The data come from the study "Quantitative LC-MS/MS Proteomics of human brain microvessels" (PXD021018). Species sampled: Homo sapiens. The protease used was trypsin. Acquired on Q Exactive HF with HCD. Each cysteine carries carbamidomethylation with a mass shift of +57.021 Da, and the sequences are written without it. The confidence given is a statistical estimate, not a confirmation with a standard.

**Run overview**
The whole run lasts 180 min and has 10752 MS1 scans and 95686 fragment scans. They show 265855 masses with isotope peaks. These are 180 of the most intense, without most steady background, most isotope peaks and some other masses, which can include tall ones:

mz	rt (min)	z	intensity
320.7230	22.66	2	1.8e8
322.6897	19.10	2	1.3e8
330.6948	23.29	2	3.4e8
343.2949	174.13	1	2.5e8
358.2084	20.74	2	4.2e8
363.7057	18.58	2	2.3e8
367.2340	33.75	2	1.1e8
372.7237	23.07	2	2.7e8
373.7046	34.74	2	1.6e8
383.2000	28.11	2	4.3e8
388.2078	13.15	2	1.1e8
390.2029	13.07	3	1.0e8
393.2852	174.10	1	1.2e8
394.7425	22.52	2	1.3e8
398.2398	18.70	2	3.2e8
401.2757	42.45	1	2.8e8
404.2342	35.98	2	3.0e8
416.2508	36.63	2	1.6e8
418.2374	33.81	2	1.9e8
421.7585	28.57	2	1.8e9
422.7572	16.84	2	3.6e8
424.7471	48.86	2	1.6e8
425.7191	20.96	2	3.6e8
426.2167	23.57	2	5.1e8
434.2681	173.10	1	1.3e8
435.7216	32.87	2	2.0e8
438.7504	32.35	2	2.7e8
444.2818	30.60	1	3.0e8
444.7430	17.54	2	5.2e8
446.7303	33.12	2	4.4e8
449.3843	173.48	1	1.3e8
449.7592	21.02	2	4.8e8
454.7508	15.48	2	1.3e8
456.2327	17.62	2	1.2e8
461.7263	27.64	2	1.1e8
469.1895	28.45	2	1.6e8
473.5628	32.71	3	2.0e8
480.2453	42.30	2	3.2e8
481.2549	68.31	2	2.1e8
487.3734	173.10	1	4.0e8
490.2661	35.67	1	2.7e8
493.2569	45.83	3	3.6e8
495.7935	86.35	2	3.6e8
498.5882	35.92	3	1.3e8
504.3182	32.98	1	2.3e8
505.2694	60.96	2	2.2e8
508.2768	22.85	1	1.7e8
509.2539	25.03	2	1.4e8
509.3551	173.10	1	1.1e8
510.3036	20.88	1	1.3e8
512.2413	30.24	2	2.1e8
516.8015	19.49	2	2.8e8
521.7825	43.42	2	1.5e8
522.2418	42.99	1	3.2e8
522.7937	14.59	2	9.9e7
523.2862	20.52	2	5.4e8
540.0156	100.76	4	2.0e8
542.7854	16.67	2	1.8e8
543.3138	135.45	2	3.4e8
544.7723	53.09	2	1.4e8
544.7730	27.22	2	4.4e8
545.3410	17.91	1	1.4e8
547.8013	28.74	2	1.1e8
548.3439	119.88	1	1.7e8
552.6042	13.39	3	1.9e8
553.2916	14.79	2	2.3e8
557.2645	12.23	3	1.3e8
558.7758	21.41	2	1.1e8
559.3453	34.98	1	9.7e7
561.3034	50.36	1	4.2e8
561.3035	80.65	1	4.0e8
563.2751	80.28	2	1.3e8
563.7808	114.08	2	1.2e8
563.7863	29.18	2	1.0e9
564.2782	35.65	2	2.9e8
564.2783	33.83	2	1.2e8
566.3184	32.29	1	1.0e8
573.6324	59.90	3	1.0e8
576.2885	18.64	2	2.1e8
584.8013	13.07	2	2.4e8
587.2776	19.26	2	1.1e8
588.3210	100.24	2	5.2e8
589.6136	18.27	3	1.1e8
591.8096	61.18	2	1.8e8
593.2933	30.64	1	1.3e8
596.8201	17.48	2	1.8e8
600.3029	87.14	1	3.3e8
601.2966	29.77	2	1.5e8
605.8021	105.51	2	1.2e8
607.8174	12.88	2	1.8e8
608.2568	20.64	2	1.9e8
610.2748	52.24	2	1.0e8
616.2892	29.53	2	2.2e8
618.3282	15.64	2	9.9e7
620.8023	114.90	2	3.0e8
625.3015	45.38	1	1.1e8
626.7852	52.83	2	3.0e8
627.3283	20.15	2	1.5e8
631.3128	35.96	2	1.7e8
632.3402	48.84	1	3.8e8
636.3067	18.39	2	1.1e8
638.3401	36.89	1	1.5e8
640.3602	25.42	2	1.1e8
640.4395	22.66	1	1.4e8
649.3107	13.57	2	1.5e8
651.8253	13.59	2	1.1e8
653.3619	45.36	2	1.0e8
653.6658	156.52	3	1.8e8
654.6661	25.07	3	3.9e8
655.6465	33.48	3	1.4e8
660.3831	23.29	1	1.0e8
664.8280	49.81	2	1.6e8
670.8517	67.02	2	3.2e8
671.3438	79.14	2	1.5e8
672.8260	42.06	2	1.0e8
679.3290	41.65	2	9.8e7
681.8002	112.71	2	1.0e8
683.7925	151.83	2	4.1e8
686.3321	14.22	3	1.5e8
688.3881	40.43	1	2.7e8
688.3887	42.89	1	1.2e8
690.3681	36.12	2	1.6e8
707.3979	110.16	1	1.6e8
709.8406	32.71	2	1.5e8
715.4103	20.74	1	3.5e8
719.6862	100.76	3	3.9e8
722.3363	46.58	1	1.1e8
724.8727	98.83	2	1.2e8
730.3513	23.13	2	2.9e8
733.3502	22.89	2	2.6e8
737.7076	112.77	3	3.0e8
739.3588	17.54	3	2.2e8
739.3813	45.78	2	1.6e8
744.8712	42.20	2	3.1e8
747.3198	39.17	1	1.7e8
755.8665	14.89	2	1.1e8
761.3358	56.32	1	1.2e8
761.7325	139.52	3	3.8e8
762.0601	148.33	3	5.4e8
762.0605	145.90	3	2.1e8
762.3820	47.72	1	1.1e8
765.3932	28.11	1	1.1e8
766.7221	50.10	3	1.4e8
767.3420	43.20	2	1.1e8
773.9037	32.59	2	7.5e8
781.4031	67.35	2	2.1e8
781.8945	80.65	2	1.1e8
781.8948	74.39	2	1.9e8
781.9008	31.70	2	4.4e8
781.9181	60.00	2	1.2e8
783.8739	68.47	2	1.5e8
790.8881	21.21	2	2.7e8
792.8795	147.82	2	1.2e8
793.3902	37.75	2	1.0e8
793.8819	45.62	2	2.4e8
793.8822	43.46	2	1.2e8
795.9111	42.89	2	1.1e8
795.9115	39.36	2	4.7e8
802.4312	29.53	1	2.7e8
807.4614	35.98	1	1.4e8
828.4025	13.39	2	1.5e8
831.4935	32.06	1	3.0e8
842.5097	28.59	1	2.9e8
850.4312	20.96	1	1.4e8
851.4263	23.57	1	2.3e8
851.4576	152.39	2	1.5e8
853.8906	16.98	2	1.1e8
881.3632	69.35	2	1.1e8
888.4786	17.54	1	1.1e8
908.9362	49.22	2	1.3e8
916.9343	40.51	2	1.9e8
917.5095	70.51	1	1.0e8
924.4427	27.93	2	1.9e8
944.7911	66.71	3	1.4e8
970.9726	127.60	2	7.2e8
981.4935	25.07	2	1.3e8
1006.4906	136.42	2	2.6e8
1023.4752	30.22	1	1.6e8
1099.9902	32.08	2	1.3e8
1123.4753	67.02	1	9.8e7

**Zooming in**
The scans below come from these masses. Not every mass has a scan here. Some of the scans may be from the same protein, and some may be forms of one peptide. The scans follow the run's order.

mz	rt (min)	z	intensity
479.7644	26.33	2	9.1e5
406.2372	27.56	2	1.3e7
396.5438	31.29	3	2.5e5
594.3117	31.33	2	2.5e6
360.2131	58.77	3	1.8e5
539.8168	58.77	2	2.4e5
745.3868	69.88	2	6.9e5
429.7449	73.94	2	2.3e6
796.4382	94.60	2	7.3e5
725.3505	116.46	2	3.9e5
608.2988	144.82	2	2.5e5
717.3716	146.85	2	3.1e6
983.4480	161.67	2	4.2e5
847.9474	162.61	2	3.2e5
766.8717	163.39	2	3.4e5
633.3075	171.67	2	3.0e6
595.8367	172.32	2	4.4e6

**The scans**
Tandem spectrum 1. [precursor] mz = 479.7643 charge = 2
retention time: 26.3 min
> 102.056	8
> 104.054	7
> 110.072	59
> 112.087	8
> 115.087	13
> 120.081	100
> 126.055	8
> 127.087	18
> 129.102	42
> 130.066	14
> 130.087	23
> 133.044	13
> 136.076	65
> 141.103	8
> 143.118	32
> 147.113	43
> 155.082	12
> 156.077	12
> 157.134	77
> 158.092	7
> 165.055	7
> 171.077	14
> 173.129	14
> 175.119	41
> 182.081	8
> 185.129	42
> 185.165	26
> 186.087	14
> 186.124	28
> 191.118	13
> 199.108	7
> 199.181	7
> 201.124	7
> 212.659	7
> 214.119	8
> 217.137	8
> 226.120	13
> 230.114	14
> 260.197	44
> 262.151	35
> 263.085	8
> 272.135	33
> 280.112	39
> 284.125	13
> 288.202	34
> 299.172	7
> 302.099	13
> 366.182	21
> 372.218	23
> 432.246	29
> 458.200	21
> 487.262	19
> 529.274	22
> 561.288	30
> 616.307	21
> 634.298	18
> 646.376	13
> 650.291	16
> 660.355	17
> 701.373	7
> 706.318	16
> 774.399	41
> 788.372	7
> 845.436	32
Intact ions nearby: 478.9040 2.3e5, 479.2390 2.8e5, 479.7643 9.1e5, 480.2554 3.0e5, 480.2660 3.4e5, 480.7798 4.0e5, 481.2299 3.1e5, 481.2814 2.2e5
Proposed peptide: LANVEGDLK
P(correct): 99%
Protein: Neuroblast differentiation-associated protein AHNAK (AHNAK, Q09666)
Peaks accounted for: {"102.06": "E immonium", "129.10": "y1-H2O", "130.09": "y1-NH3", "147.11": "y1", "157.13": "a2", "185.13": "b2", "260.20": "y2", "299.17": "b3", "302.10": "internal EGD", "432.25": "y4", "561.29": "y5", "660.36": "y6", "774.40": "y7", "845.44": "y8"}

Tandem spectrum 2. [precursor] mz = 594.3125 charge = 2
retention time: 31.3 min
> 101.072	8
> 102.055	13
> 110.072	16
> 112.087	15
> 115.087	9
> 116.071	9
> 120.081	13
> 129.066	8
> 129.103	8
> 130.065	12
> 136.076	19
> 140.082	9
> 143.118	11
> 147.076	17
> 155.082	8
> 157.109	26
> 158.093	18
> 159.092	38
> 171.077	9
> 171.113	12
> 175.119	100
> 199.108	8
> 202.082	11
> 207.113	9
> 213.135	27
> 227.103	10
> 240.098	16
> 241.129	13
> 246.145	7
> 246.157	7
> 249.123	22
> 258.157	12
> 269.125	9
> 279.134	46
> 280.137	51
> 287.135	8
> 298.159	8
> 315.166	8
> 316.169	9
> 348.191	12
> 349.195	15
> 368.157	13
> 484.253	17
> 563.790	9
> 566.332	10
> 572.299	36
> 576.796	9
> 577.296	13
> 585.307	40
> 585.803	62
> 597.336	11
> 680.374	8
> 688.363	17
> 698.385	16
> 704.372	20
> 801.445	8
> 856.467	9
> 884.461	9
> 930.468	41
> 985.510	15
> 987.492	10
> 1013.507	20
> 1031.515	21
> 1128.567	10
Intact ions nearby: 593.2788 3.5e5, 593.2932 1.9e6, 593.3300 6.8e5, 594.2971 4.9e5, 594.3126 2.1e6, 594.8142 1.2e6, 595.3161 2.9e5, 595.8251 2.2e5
Proposed peptide: RTPELTWER
P(correct): 99%
Protein: S-adenosylhomocysteine hydrolase-like protein 1 (AHCYL1, O43865) (or a close relative)
Peaks accounted for: {"102.06": "E immonium", "112.09": "R-NH3 immonium", "157.11": "y1-H2O", "158.09": "y1-NH3", "159.09": "W immonium", "171.11": "internal TP-CO", "175.12": "y1", "199.11": "internal TP", "227.10": "internal PE", "241.13": "b2-NH3", "258.16": "b2", "287.14": "y2-NH3", "484.25": "b4", "585.31": "precursor-H2O^2+", "585.80": "precursor-NH3^2+", "597.34": "b5", "680.37": "b6-H2O", "698.39": "b6", "704.37": "y5", "856.47": "a7", "884.46": "b7", "930.47": "y7", "985.51": "a8", "1013.51": "b8", "1031.52": "y8"}

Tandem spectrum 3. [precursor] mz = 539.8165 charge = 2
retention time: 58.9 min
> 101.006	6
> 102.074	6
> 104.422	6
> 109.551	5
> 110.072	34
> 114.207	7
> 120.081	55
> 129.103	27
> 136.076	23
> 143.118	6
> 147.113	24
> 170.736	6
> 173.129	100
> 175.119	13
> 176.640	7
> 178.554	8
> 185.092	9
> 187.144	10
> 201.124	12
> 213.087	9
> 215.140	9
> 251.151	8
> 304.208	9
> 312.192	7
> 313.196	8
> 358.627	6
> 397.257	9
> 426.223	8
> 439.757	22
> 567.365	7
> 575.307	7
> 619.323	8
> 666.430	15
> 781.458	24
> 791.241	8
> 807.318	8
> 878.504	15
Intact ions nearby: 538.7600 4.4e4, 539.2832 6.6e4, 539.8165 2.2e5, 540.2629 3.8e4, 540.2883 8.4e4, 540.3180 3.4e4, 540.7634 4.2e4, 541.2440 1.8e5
Proposed peptide: SIPDVGLHLK
P(correct): 99%
Protein: Neuroblast differentiation-associated protein AHNAK (AHNAK, Q09666)
Peaks accounted for: {"110.07": "H immonium", "129.10": "y1-H2O", "147.11": "y1", "173.13": "a2", "185.09": "internal PD-CO", "201.12": "b2", "213.09": "internal PD", "251.15": "internal LH", "397.26": "y3", "439.76": "y8^2+", "567.37": "y5", "619.32": "internal PDVGLH", "666.43": "y6", "781.46": "y7", "878.50": "y8"}

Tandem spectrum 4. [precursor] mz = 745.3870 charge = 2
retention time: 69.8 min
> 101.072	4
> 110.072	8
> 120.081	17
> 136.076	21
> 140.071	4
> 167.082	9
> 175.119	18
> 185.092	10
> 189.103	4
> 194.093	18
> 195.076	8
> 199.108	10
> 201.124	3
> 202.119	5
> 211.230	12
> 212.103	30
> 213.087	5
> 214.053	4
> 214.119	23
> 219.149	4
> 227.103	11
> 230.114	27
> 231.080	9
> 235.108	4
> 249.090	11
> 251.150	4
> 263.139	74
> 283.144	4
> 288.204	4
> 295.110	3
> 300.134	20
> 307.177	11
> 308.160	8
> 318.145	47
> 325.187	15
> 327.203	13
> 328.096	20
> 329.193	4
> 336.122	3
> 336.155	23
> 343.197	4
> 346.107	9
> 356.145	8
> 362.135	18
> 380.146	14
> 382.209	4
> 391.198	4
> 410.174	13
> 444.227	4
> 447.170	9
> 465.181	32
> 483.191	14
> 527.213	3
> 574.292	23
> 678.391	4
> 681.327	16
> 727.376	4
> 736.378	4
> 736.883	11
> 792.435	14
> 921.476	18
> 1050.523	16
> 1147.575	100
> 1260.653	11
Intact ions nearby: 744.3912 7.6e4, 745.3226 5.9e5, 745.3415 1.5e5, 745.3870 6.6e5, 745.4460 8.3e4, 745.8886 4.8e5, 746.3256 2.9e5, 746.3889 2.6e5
Proposed peptide: QTLPEENYQVLR
P(correct): 99%
Protein: Rho GTPase-activating protein 1 (ARHGAP1, Q07960)
Peaks accounted for: {"101.07": "a1", "136.08": "Y immonium", "175.12": "y1", "202.12": "a2", "212.10": "b2-H2O", "213.09": "b2-NH3", "230.11": "b2", "288.20": "y2", "325.19": "b3-H2O", "343.20": "b3", "356.15": "internal PEE", "391.20": "internal YQV", "574.29": "y9^2+", "678.39": "y5", "736.38": "precursor-H2O^2+", "792.44": "y6", "921.48": "y7", "1050.52": "y8", "1147.58": "y9", "1260.65": "y10"}

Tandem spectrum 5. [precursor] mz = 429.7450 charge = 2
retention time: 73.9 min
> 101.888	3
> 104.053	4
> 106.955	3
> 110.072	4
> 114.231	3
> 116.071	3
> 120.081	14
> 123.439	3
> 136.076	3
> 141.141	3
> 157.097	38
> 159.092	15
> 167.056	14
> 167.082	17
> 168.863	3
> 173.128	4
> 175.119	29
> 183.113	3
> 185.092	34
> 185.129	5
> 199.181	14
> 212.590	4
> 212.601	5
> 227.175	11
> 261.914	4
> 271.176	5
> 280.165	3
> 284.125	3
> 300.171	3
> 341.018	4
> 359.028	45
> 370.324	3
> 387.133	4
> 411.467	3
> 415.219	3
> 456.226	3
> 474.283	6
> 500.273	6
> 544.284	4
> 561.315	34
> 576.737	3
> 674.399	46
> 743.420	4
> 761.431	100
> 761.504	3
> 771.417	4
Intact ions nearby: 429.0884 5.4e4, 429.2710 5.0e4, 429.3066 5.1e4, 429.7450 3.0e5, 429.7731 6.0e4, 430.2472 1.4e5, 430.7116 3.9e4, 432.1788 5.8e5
Proposed peptide: PSLSWLR
P(correct): 99%
Protein: Rho GTPase-activating protein 1 (ARHGAP1, Q07960)
Peaks accounted for: {"157.10": "a2", "159.09": "W immonium", "167.08": "b2-H2O", "175.12": "y1", "185.09": "b2", "271.18": "y2-NH3", "280.17": "b3-H2O", "300.17": "internal WL", "474.28": "y3", "544.28": "y4-NH3", "561.32": "y4", "674.40": "y5", "743.42": "y6-H2O", "761.43": "y6"}

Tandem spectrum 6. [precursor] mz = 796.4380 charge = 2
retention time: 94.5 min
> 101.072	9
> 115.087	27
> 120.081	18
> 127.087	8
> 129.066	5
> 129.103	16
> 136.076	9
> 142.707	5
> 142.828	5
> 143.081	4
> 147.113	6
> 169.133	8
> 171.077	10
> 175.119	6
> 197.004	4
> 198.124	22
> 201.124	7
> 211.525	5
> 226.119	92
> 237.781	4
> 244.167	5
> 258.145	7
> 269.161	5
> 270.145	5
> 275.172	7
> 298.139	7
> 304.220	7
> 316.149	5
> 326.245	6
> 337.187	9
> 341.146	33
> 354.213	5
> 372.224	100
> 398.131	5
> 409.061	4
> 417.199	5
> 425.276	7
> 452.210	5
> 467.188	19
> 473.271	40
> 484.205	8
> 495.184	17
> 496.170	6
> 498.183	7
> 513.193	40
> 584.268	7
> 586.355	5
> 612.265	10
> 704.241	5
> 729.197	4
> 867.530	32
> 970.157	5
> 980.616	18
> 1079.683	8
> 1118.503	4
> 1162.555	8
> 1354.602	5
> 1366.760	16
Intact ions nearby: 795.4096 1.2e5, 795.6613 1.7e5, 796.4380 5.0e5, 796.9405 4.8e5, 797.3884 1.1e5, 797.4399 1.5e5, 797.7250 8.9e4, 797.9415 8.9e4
Proposed peptide: PQDGDVIAPLITPQK
P(correct): 99%
Protein: Deoxynucleoside triphosphate triphosphohydrolase SAMHD1 (SAMHD1, Q9Y3Z3)
Peaks accounted for: {"101.07": "Q immonium", "129.10": "y1-H2O", "147.11": "y1", "198.12": "a2", "226.12": "b2", "258.15": "y2-NH3", "275.17": "y2", "341.15": "b3", "354.21": "y3-H2O", "372.22": "y3", "425.28": "internal PLIT", "473.27": "y4", "495.18": "b5-H2O", "496.17": "b5-NH3", "513.19": "b5", "584.27": "a6", "586.36": "y5", "612.27": "b6", "867.53": "y8", "980.62": "y9", "1079.68": "y10", "1366.76": "y13"}

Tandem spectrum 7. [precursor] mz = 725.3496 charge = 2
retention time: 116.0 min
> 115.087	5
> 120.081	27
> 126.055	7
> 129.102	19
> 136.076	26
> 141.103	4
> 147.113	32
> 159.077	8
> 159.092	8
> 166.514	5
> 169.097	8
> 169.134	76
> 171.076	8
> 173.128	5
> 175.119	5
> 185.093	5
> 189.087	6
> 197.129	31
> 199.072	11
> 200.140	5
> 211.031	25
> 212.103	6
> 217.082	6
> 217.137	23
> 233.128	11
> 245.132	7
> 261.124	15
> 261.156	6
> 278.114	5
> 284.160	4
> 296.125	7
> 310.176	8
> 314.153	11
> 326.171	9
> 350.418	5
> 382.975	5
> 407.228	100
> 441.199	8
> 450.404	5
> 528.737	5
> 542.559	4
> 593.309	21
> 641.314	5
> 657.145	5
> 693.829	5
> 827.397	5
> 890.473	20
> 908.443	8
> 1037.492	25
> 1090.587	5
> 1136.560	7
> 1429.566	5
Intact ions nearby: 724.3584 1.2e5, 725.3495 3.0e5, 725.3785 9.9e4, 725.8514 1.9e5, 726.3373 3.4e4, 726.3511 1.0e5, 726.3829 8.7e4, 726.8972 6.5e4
Proposed peptide: ESPVEDSLWPYK
P(correct): 99%
Protein: Deoxynucleoside triphosphate triphosphohydrolase SAMHD1 (SAMHD1, Q9Y3Z3)
Peaks accounted for: {"129.10": "y1-H2O", "136.08": "Y immonium", "147.11": "y1", "159.09": "W immonium", "189.09": "a2", "199.07": "b2-H2O", "217.08": "b2", "284.16": "internal SPV", "296.13": "b3-H2O", "310.18": "y2", "326.17": "internal PVE", "407.23": "y3", "441.20": "internal PVED", "593.31": "y4", "641.31": "internal PVEDSL", "908.44": "y7", "1037.49": "y8", "1136.56": "y9"}

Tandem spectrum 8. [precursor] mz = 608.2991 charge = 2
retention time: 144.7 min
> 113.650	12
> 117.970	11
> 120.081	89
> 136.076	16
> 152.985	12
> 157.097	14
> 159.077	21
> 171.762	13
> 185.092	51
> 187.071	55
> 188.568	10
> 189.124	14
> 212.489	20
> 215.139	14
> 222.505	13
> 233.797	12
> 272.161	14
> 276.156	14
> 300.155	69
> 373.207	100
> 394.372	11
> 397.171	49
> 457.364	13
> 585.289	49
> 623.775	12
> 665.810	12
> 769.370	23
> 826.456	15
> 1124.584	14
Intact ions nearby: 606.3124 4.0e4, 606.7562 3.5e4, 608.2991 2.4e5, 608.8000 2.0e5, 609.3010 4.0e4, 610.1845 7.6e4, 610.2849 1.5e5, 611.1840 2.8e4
Proposed peptide: GELFPSPDPSGL
P(correct): 99%
Protein: Rho GTPase-activating protein 1 (ARHGAP1, Q07960)
Peaks accounted for: {"120.08": "F immonium", "157.10": "internal PS-CO", "159.08": "a2", "185.09": "internal PS", "187.07": "b2", "189.12": "y2", "272.16": "a3", "276.16": "y3", "300.16": "b3", "373.21": "y4", "397.17": "internal PSPD", "585.29": "y6", "769.37": "y8"}

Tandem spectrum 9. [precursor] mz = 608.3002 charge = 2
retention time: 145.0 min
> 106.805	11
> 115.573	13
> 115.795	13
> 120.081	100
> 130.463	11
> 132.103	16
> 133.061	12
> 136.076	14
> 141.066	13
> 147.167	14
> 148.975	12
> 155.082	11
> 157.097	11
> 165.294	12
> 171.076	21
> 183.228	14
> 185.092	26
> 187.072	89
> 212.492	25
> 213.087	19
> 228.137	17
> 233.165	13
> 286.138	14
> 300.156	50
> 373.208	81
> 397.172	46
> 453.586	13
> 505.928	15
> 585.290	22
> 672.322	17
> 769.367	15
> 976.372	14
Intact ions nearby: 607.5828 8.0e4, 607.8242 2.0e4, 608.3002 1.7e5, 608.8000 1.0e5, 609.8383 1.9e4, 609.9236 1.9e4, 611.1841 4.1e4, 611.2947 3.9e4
Same precursor as scan 8 and at about the same time. The peaks in common include that scan's b2, b3, y4, y6 and y8.
Proposed peptide: GELFPSPDPSGL
P(correct): 99%
Protein: Rho GTPase-activating protein 1 (ARHGAP1, Q07960)
Peaks accounted for: {"120.08": "F immonium", "132.10": "y1", "157.10": "internal PS-CO", "185.09": "internal PS", "187.07": "b2", "213.09": "internal PD", "300.16": "b3", "373.21": "y4", "397.17": "internal PSPD", "585.29": "y6", "672.32": "y7", "769.37": "y8"}

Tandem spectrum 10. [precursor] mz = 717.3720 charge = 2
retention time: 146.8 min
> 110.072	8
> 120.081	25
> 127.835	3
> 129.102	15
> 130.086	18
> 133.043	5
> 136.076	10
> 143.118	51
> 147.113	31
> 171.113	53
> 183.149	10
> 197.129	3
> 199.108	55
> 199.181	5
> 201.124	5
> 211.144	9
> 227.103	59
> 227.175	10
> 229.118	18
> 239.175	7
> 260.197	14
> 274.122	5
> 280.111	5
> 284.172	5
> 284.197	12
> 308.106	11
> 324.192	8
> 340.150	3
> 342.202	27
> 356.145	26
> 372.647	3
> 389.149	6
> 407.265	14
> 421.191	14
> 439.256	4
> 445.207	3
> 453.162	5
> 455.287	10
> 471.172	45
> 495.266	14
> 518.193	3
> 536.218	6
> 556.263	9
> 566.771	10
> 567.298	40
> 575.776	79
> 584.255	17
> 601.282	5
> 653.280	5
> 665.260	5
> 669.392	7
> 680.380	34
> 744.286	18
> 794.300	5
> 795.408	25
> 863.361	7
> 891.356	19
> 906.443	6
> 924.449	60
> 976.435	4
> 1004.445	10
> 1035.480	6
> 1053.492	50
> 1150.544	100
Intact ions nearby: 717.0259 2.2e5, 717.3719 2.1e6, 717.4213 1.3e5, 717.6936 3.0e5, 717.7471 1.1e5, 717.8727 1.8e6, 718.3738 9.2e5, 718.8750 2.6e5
Proposed peptide: GLIPEEDICFIK
P(correct): 99%
Protein: Deoxynucleoside triphosphate triphosphohydrolase SAMHD1 (SAMHD1, Q9Y3Z3)
Peaks accounted for: {"120.08": "F immonium", "129.10": "y1-H2O", "130.09": "y1-NH3", "133.04": "C(cam) immonium", "143.12": "a2", "147.11": "y1", "171.11": "b2", "183.15": "internal IP-CO", "199.11": "internal PE-CO", "199.18": "internal LI-CO", "201.12": "internal DI-CO", "211.14": "internal IP", "227.10": "internal PE", "227.18": "internal LI", "229.12": "internal DI", "260.20": "y2", "274.12": "internal IC", "280.11": "internal CF-CO", "284.20": "b3", "308.11": "internal CF", "356.15": "internal PEE", "389.15": "internal DIC", "407.27": "y3", "421.19": "internal ICF", "471.17": "internal PEED", "518.19": "internal EDIC", "536.22": "internal DICF", "566.77": "y9-H2O^2+", "567.30": "y4", "575.78": "y9^2+", "584.26": "internal PEEDI", "680.38": "y5", "744.29": "internal PEEDIC", "795.41": "y6", "906.44": "y7-H2O", "924.45": "y7", "1035.48": "y8-H2O", "1053.49": "y8", "1150.54": "y9"}

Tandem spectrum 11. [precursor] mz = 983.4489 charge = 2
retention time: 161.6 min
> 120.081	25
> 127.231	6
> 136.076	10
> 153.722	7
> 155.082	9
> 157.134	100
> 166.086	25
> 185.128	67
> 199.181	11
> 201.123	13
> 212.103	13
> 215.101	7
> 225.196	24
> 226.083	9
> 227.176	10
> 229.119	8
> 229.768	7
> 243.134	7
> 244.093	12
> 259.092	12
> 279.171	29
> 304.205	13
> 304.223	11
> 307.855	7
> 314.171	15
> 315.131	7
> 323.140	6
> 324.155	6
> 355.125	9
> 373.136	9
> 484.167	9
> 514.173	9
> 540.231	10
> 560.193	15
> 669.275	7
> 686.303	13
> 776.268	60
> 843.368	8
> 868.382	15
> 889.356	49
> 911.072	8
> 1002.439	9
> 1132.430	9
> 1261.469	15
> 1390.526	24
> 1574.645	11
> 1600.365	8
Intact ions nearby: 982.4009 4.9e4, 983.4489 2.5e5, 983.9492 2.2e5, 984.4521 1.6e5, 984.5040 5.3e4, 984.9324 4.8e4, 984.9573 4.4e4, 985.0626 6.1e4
Proposed peptide: ALEENEISEHCFDLIF
P(correct): 90%
Protein: Coatomer subunit delta (ARCN1, P48444)
Peaks accounted for: {"120.08": "F immonium", "157.13": "a2", "166.09": "y1", "185.13": "b2", "279.17": "y2", "314.17": "b3", "355.13": "internal EEN-H2O", "373.14": "internal EEN", "514.17": "internal SEHC", "540.23": "b5-NH3", "560.19": "internal HCFD", "669.28": "b6-NH3", "686.30": "b6", "1574.65": "b13"}

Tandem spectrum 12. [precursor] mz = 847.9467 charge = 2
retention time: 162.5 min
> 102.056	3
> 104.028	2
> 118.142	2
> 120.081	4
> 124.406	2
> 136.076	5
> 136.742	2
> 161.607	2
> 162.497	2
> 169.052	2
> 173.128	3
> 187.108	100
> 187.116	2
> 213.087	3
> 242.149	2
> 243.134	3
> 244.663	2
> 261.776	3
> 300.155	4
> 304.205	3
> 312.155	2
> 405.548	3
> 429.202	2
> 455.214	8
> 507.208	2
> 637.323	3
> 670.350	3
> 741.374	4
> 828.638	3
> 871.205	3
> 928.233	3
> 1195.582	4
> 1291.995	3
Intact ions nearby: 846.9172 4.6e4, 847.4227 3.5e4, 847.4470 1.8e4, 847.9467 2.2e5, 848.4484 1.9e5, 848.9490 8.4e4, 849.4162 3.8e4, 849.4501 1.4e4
Proposed peptide: LEGELQAPDLELSLPA
P(correct): 90%
Protein: Neuroblast differentiation-associated protein AHNAK (AHNAK, Q09666)
Peaks accounted for: {"102.06": "E immonium", "187.11": "y2", "213.09": "internal PD", "242.15": "internal LQ", "243.13": "b2", "300.16": "b3", "429.20": "b4", "455.21": "internal PDLE", "670.35": "b6", "741.37": "b7", "1195.58": "b11"}

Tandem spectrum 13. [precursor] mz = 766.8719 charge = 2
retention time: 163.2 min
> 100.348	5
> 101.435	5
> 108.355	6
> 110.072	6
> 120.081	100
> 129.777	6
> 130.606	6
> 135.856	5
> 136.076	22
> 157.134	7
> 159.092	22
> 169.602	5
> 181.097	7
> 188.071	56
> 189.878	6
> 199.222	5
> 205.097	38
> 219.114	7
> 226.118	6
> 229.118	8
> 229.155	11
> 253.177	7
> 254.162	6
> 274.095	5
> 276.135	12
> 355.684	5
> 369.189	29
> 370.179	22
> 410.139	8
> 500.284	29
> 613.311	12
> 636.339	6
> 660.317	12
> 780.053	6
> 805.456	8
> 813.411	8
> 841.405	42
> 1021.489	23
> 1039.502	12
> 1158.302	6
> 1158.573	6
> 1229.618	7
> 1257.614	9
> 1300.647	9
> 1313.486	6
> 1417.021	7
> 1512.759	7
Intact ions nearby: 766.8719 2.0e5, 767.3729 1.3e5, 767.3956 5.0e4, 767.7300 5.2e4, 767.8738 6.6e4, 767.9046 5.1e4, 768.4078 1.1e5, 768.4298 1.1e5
Proposed peptide: RPDPFPMPTFAAW
P(correct): 99%
Protein: Calcium homeostasis modulator protein 5 (CALHM5, Q8N5C1)
Peaks accounted for: {"120.08": "F immonium", "159.09": "W immonium", "205.10": "y1", "219.11": "internal FA", "254.16": "b2", "276.14": "y2", "355.68": "b6^2+", "369.19": "b3", "613.31": "b5", "813.41": "a7", "841.41": "b7", "1021.49": "b9-H2O", "1039.50": "b9", "1229.62": "a11", "1257.61": "b11"}

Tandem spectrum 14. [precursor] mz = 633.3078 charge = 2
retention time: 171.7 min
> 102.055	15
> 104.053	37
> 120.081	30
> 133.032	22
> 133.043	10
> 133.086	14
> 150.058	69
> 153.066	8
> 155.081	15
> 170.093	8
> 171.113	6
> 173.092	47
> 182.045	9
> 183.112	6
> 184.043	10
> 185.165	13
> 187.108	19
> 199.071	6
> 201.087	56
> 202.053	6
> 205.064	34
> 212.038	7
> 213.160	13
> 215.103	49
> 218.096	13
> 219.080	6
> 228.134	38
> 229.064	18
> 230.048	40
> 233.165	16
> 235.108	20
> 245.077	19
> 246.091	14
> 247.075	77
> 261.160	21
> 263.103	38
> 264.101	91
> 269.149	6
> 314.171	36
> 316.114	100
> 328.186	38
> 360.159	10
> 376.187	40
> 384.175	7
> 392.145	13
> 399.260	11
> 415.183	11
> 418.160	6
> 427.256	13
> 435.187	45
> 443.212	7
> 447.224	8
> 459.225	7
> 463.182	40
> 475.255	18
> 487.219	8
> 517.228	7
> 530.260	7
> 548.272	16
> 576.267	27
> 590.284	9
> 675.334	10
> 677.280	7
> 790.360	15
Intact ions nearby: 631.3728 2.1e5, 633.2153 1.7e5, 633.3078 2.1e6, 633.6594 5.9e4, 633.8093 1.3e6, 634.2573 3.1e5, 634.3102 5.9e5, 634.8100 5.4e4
Proposed peptide: AEDFIVDVINM
P(correct): 99%
Protein: Deoxynucleoside triphosphate triphosphohydrolase SAMHD1 (SAMHD1, Q9Y3Z3)
Peaks accounted for: {"102.06": "E immonium", "104.05": "M immonium", "120.08": "F immonium", "150.06": "y1", "173.09": "a2", "185.17": "internal IV-CO", "187.11": "internal VD-CO", "201.09": "b2", "213.16": "internal IV", "215.10": "internal VD", "228.13": "internal IN", "233.17": "internal FI-CO", "235.11": "internal DF-CO", "245.08": "internal ED", "246.09": "y2-H2O", "247.08": "y2-NH3", "261.16": "internal FI", "263.10": "internal DF", "264.10": "y2", "314.17": "internal VDV", "316.11": "b3", "328.19": "internal IVD", "360.16": "y3-NH3", "376.19": "internal DFI", "392.15": "internal EDF", "427.26": "internal IVDV", "435.19": "a4", "459.23": "y4-NH3", "463.18": "b4", "475.26": "internal DFIV", "548.27": "a5", "576.27": "b5", "675.33": "b6", "790.36": "b7"}

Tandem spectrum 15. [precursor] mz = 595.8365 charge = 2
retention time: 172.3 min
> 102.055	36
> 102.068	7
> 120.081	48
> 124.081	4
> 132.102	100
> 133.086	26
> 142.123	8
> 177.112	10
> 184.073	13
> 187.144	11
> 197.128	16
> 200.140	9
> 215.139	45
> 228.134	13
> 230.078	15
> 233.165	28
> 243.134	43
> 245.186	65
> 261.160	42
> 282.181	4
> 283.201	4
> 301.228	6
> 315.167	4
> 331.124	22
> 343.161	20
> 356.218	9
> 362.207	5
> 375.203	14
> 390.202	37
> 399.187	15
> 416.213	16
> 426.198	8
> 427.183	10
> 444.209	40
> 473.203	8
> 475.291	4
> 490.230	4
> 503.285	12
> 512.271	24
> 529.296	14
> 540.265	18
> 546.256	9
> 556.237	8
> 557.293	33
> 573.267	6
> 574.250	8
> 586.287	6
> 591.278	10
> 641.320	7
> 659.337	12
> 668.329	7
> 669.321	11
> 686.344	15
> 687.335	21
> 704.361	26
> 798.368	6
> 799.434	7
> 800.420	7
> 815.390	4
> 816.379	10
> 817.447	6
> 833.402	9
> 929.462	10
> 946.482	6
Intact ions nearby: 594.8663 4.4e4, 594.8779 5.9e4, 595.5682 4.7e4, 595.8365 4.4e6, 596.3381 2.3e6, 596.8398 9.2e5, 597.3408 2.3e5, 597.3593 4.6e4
Proposed peptide: LTDNIFLEIL
P(correct): 99%
Protein: Deoxynucleoside triphosphate triphosphohydrolase SAMHD1 (SAMHD1, Q9Y3Z3)
Peaks accounted for: {"102.06": "E immonium", "120.08": "F immonium", "132.10": "y1", "187.14": "a2", "197.13": "b2-H2O", "200.14": "internal NI-CO", "215.14": "b2", "228.13": "internal NI", "230.08": "internal DN", "233.17": "internal IF-CO", "243.13": "internal LE", "245.19": "y2", "261.16": "internal IF", "331.12": "internal TDN", "343.16": "internal DNI", "356.22": "y3-H2O", "375.20": "internal NIF", "390.20": "internal FLE", "416.21": "a4", "426.20": "b4-H2O", "427.18": "b4-NH3", "444.21": "b4", "490.23": "internal DNIF", "503.29": "internal IFLE", "529.30": "a5", "540.27": "b5-NH3", "557.29": "b5", "686.34": "b6-H2O", "687.34": "b6-NH3", "704.36": "b6", "799.43": "b7-H2O", "800.42": "b7-NH3", "817.45": "b7", "929.46": "b8-NH3", "946.48": "b8"}

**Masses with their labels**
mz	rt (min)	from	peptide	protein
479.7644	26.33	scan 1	LANVEGDLK	AHNAK
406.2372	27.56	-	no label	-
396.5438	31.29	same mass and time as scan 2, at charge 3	RTPELTWER	AHCYL1 (or a close relative)
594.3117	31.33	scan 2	RTPELTWER	AHCYL1 (or a close relative)
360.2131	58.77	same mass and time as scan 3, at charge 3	SIPDVGLHLK	AHNAK
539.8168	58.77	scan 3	SIPDVGLHLK	AHNAK
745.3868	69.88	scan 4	QTLPEENYQVLR	ARHGAP1
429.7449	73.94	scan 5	PSLSWLR	ARHGAP1
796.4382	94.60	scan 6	PQDGDVIAPLITPQK	SAMHD1
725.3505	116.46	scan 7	ESPVEDSLWPYK	SAMHD1
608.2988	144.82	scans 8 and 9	GELFPSPDPSGL	ARHGAP1
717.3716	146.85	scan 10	GLIPEEDICFIK	SAMHD1
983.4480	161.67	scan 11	ALEENEISEHCFDLIF	ARCN1
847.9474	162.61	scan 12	LEGELQAPDLELSLPA	AHNAK
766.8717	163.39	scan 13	RPDPFPMPTFAAW	CALHM5
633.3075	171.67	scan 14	AEDFIVDVINM	SAMHD1
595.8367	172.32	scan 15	LTDNIFLEIL	SAMHD1

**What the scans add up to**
- Scans 1, 3 and 12: 3 peptides of Neuroblast differentiation-associated protein AHNAK (AHNAK, Q09666). These scans cover residues 1452-1461, 3241-3249 and 5113-5128 of its 5890 residues.
- Scans 4, 5, 8 and 9: 3 peptides of Rho GTPase-activating protein 1 (ARHGAP1, Q07960). These scans cover residues 135-141, 358-369 and 428-439 of its 439 residues.
- Scans 6, 7, 10, 14 and 15: 5 peptides of Deoxynucleoside triphosphate triphosphohydrolase SAMHD1 (SAMHD1, Q9Y3Z3). These scans cover residues 258-269, 277-288, 422-431, 495-505 and 581-595 of its 626 residues.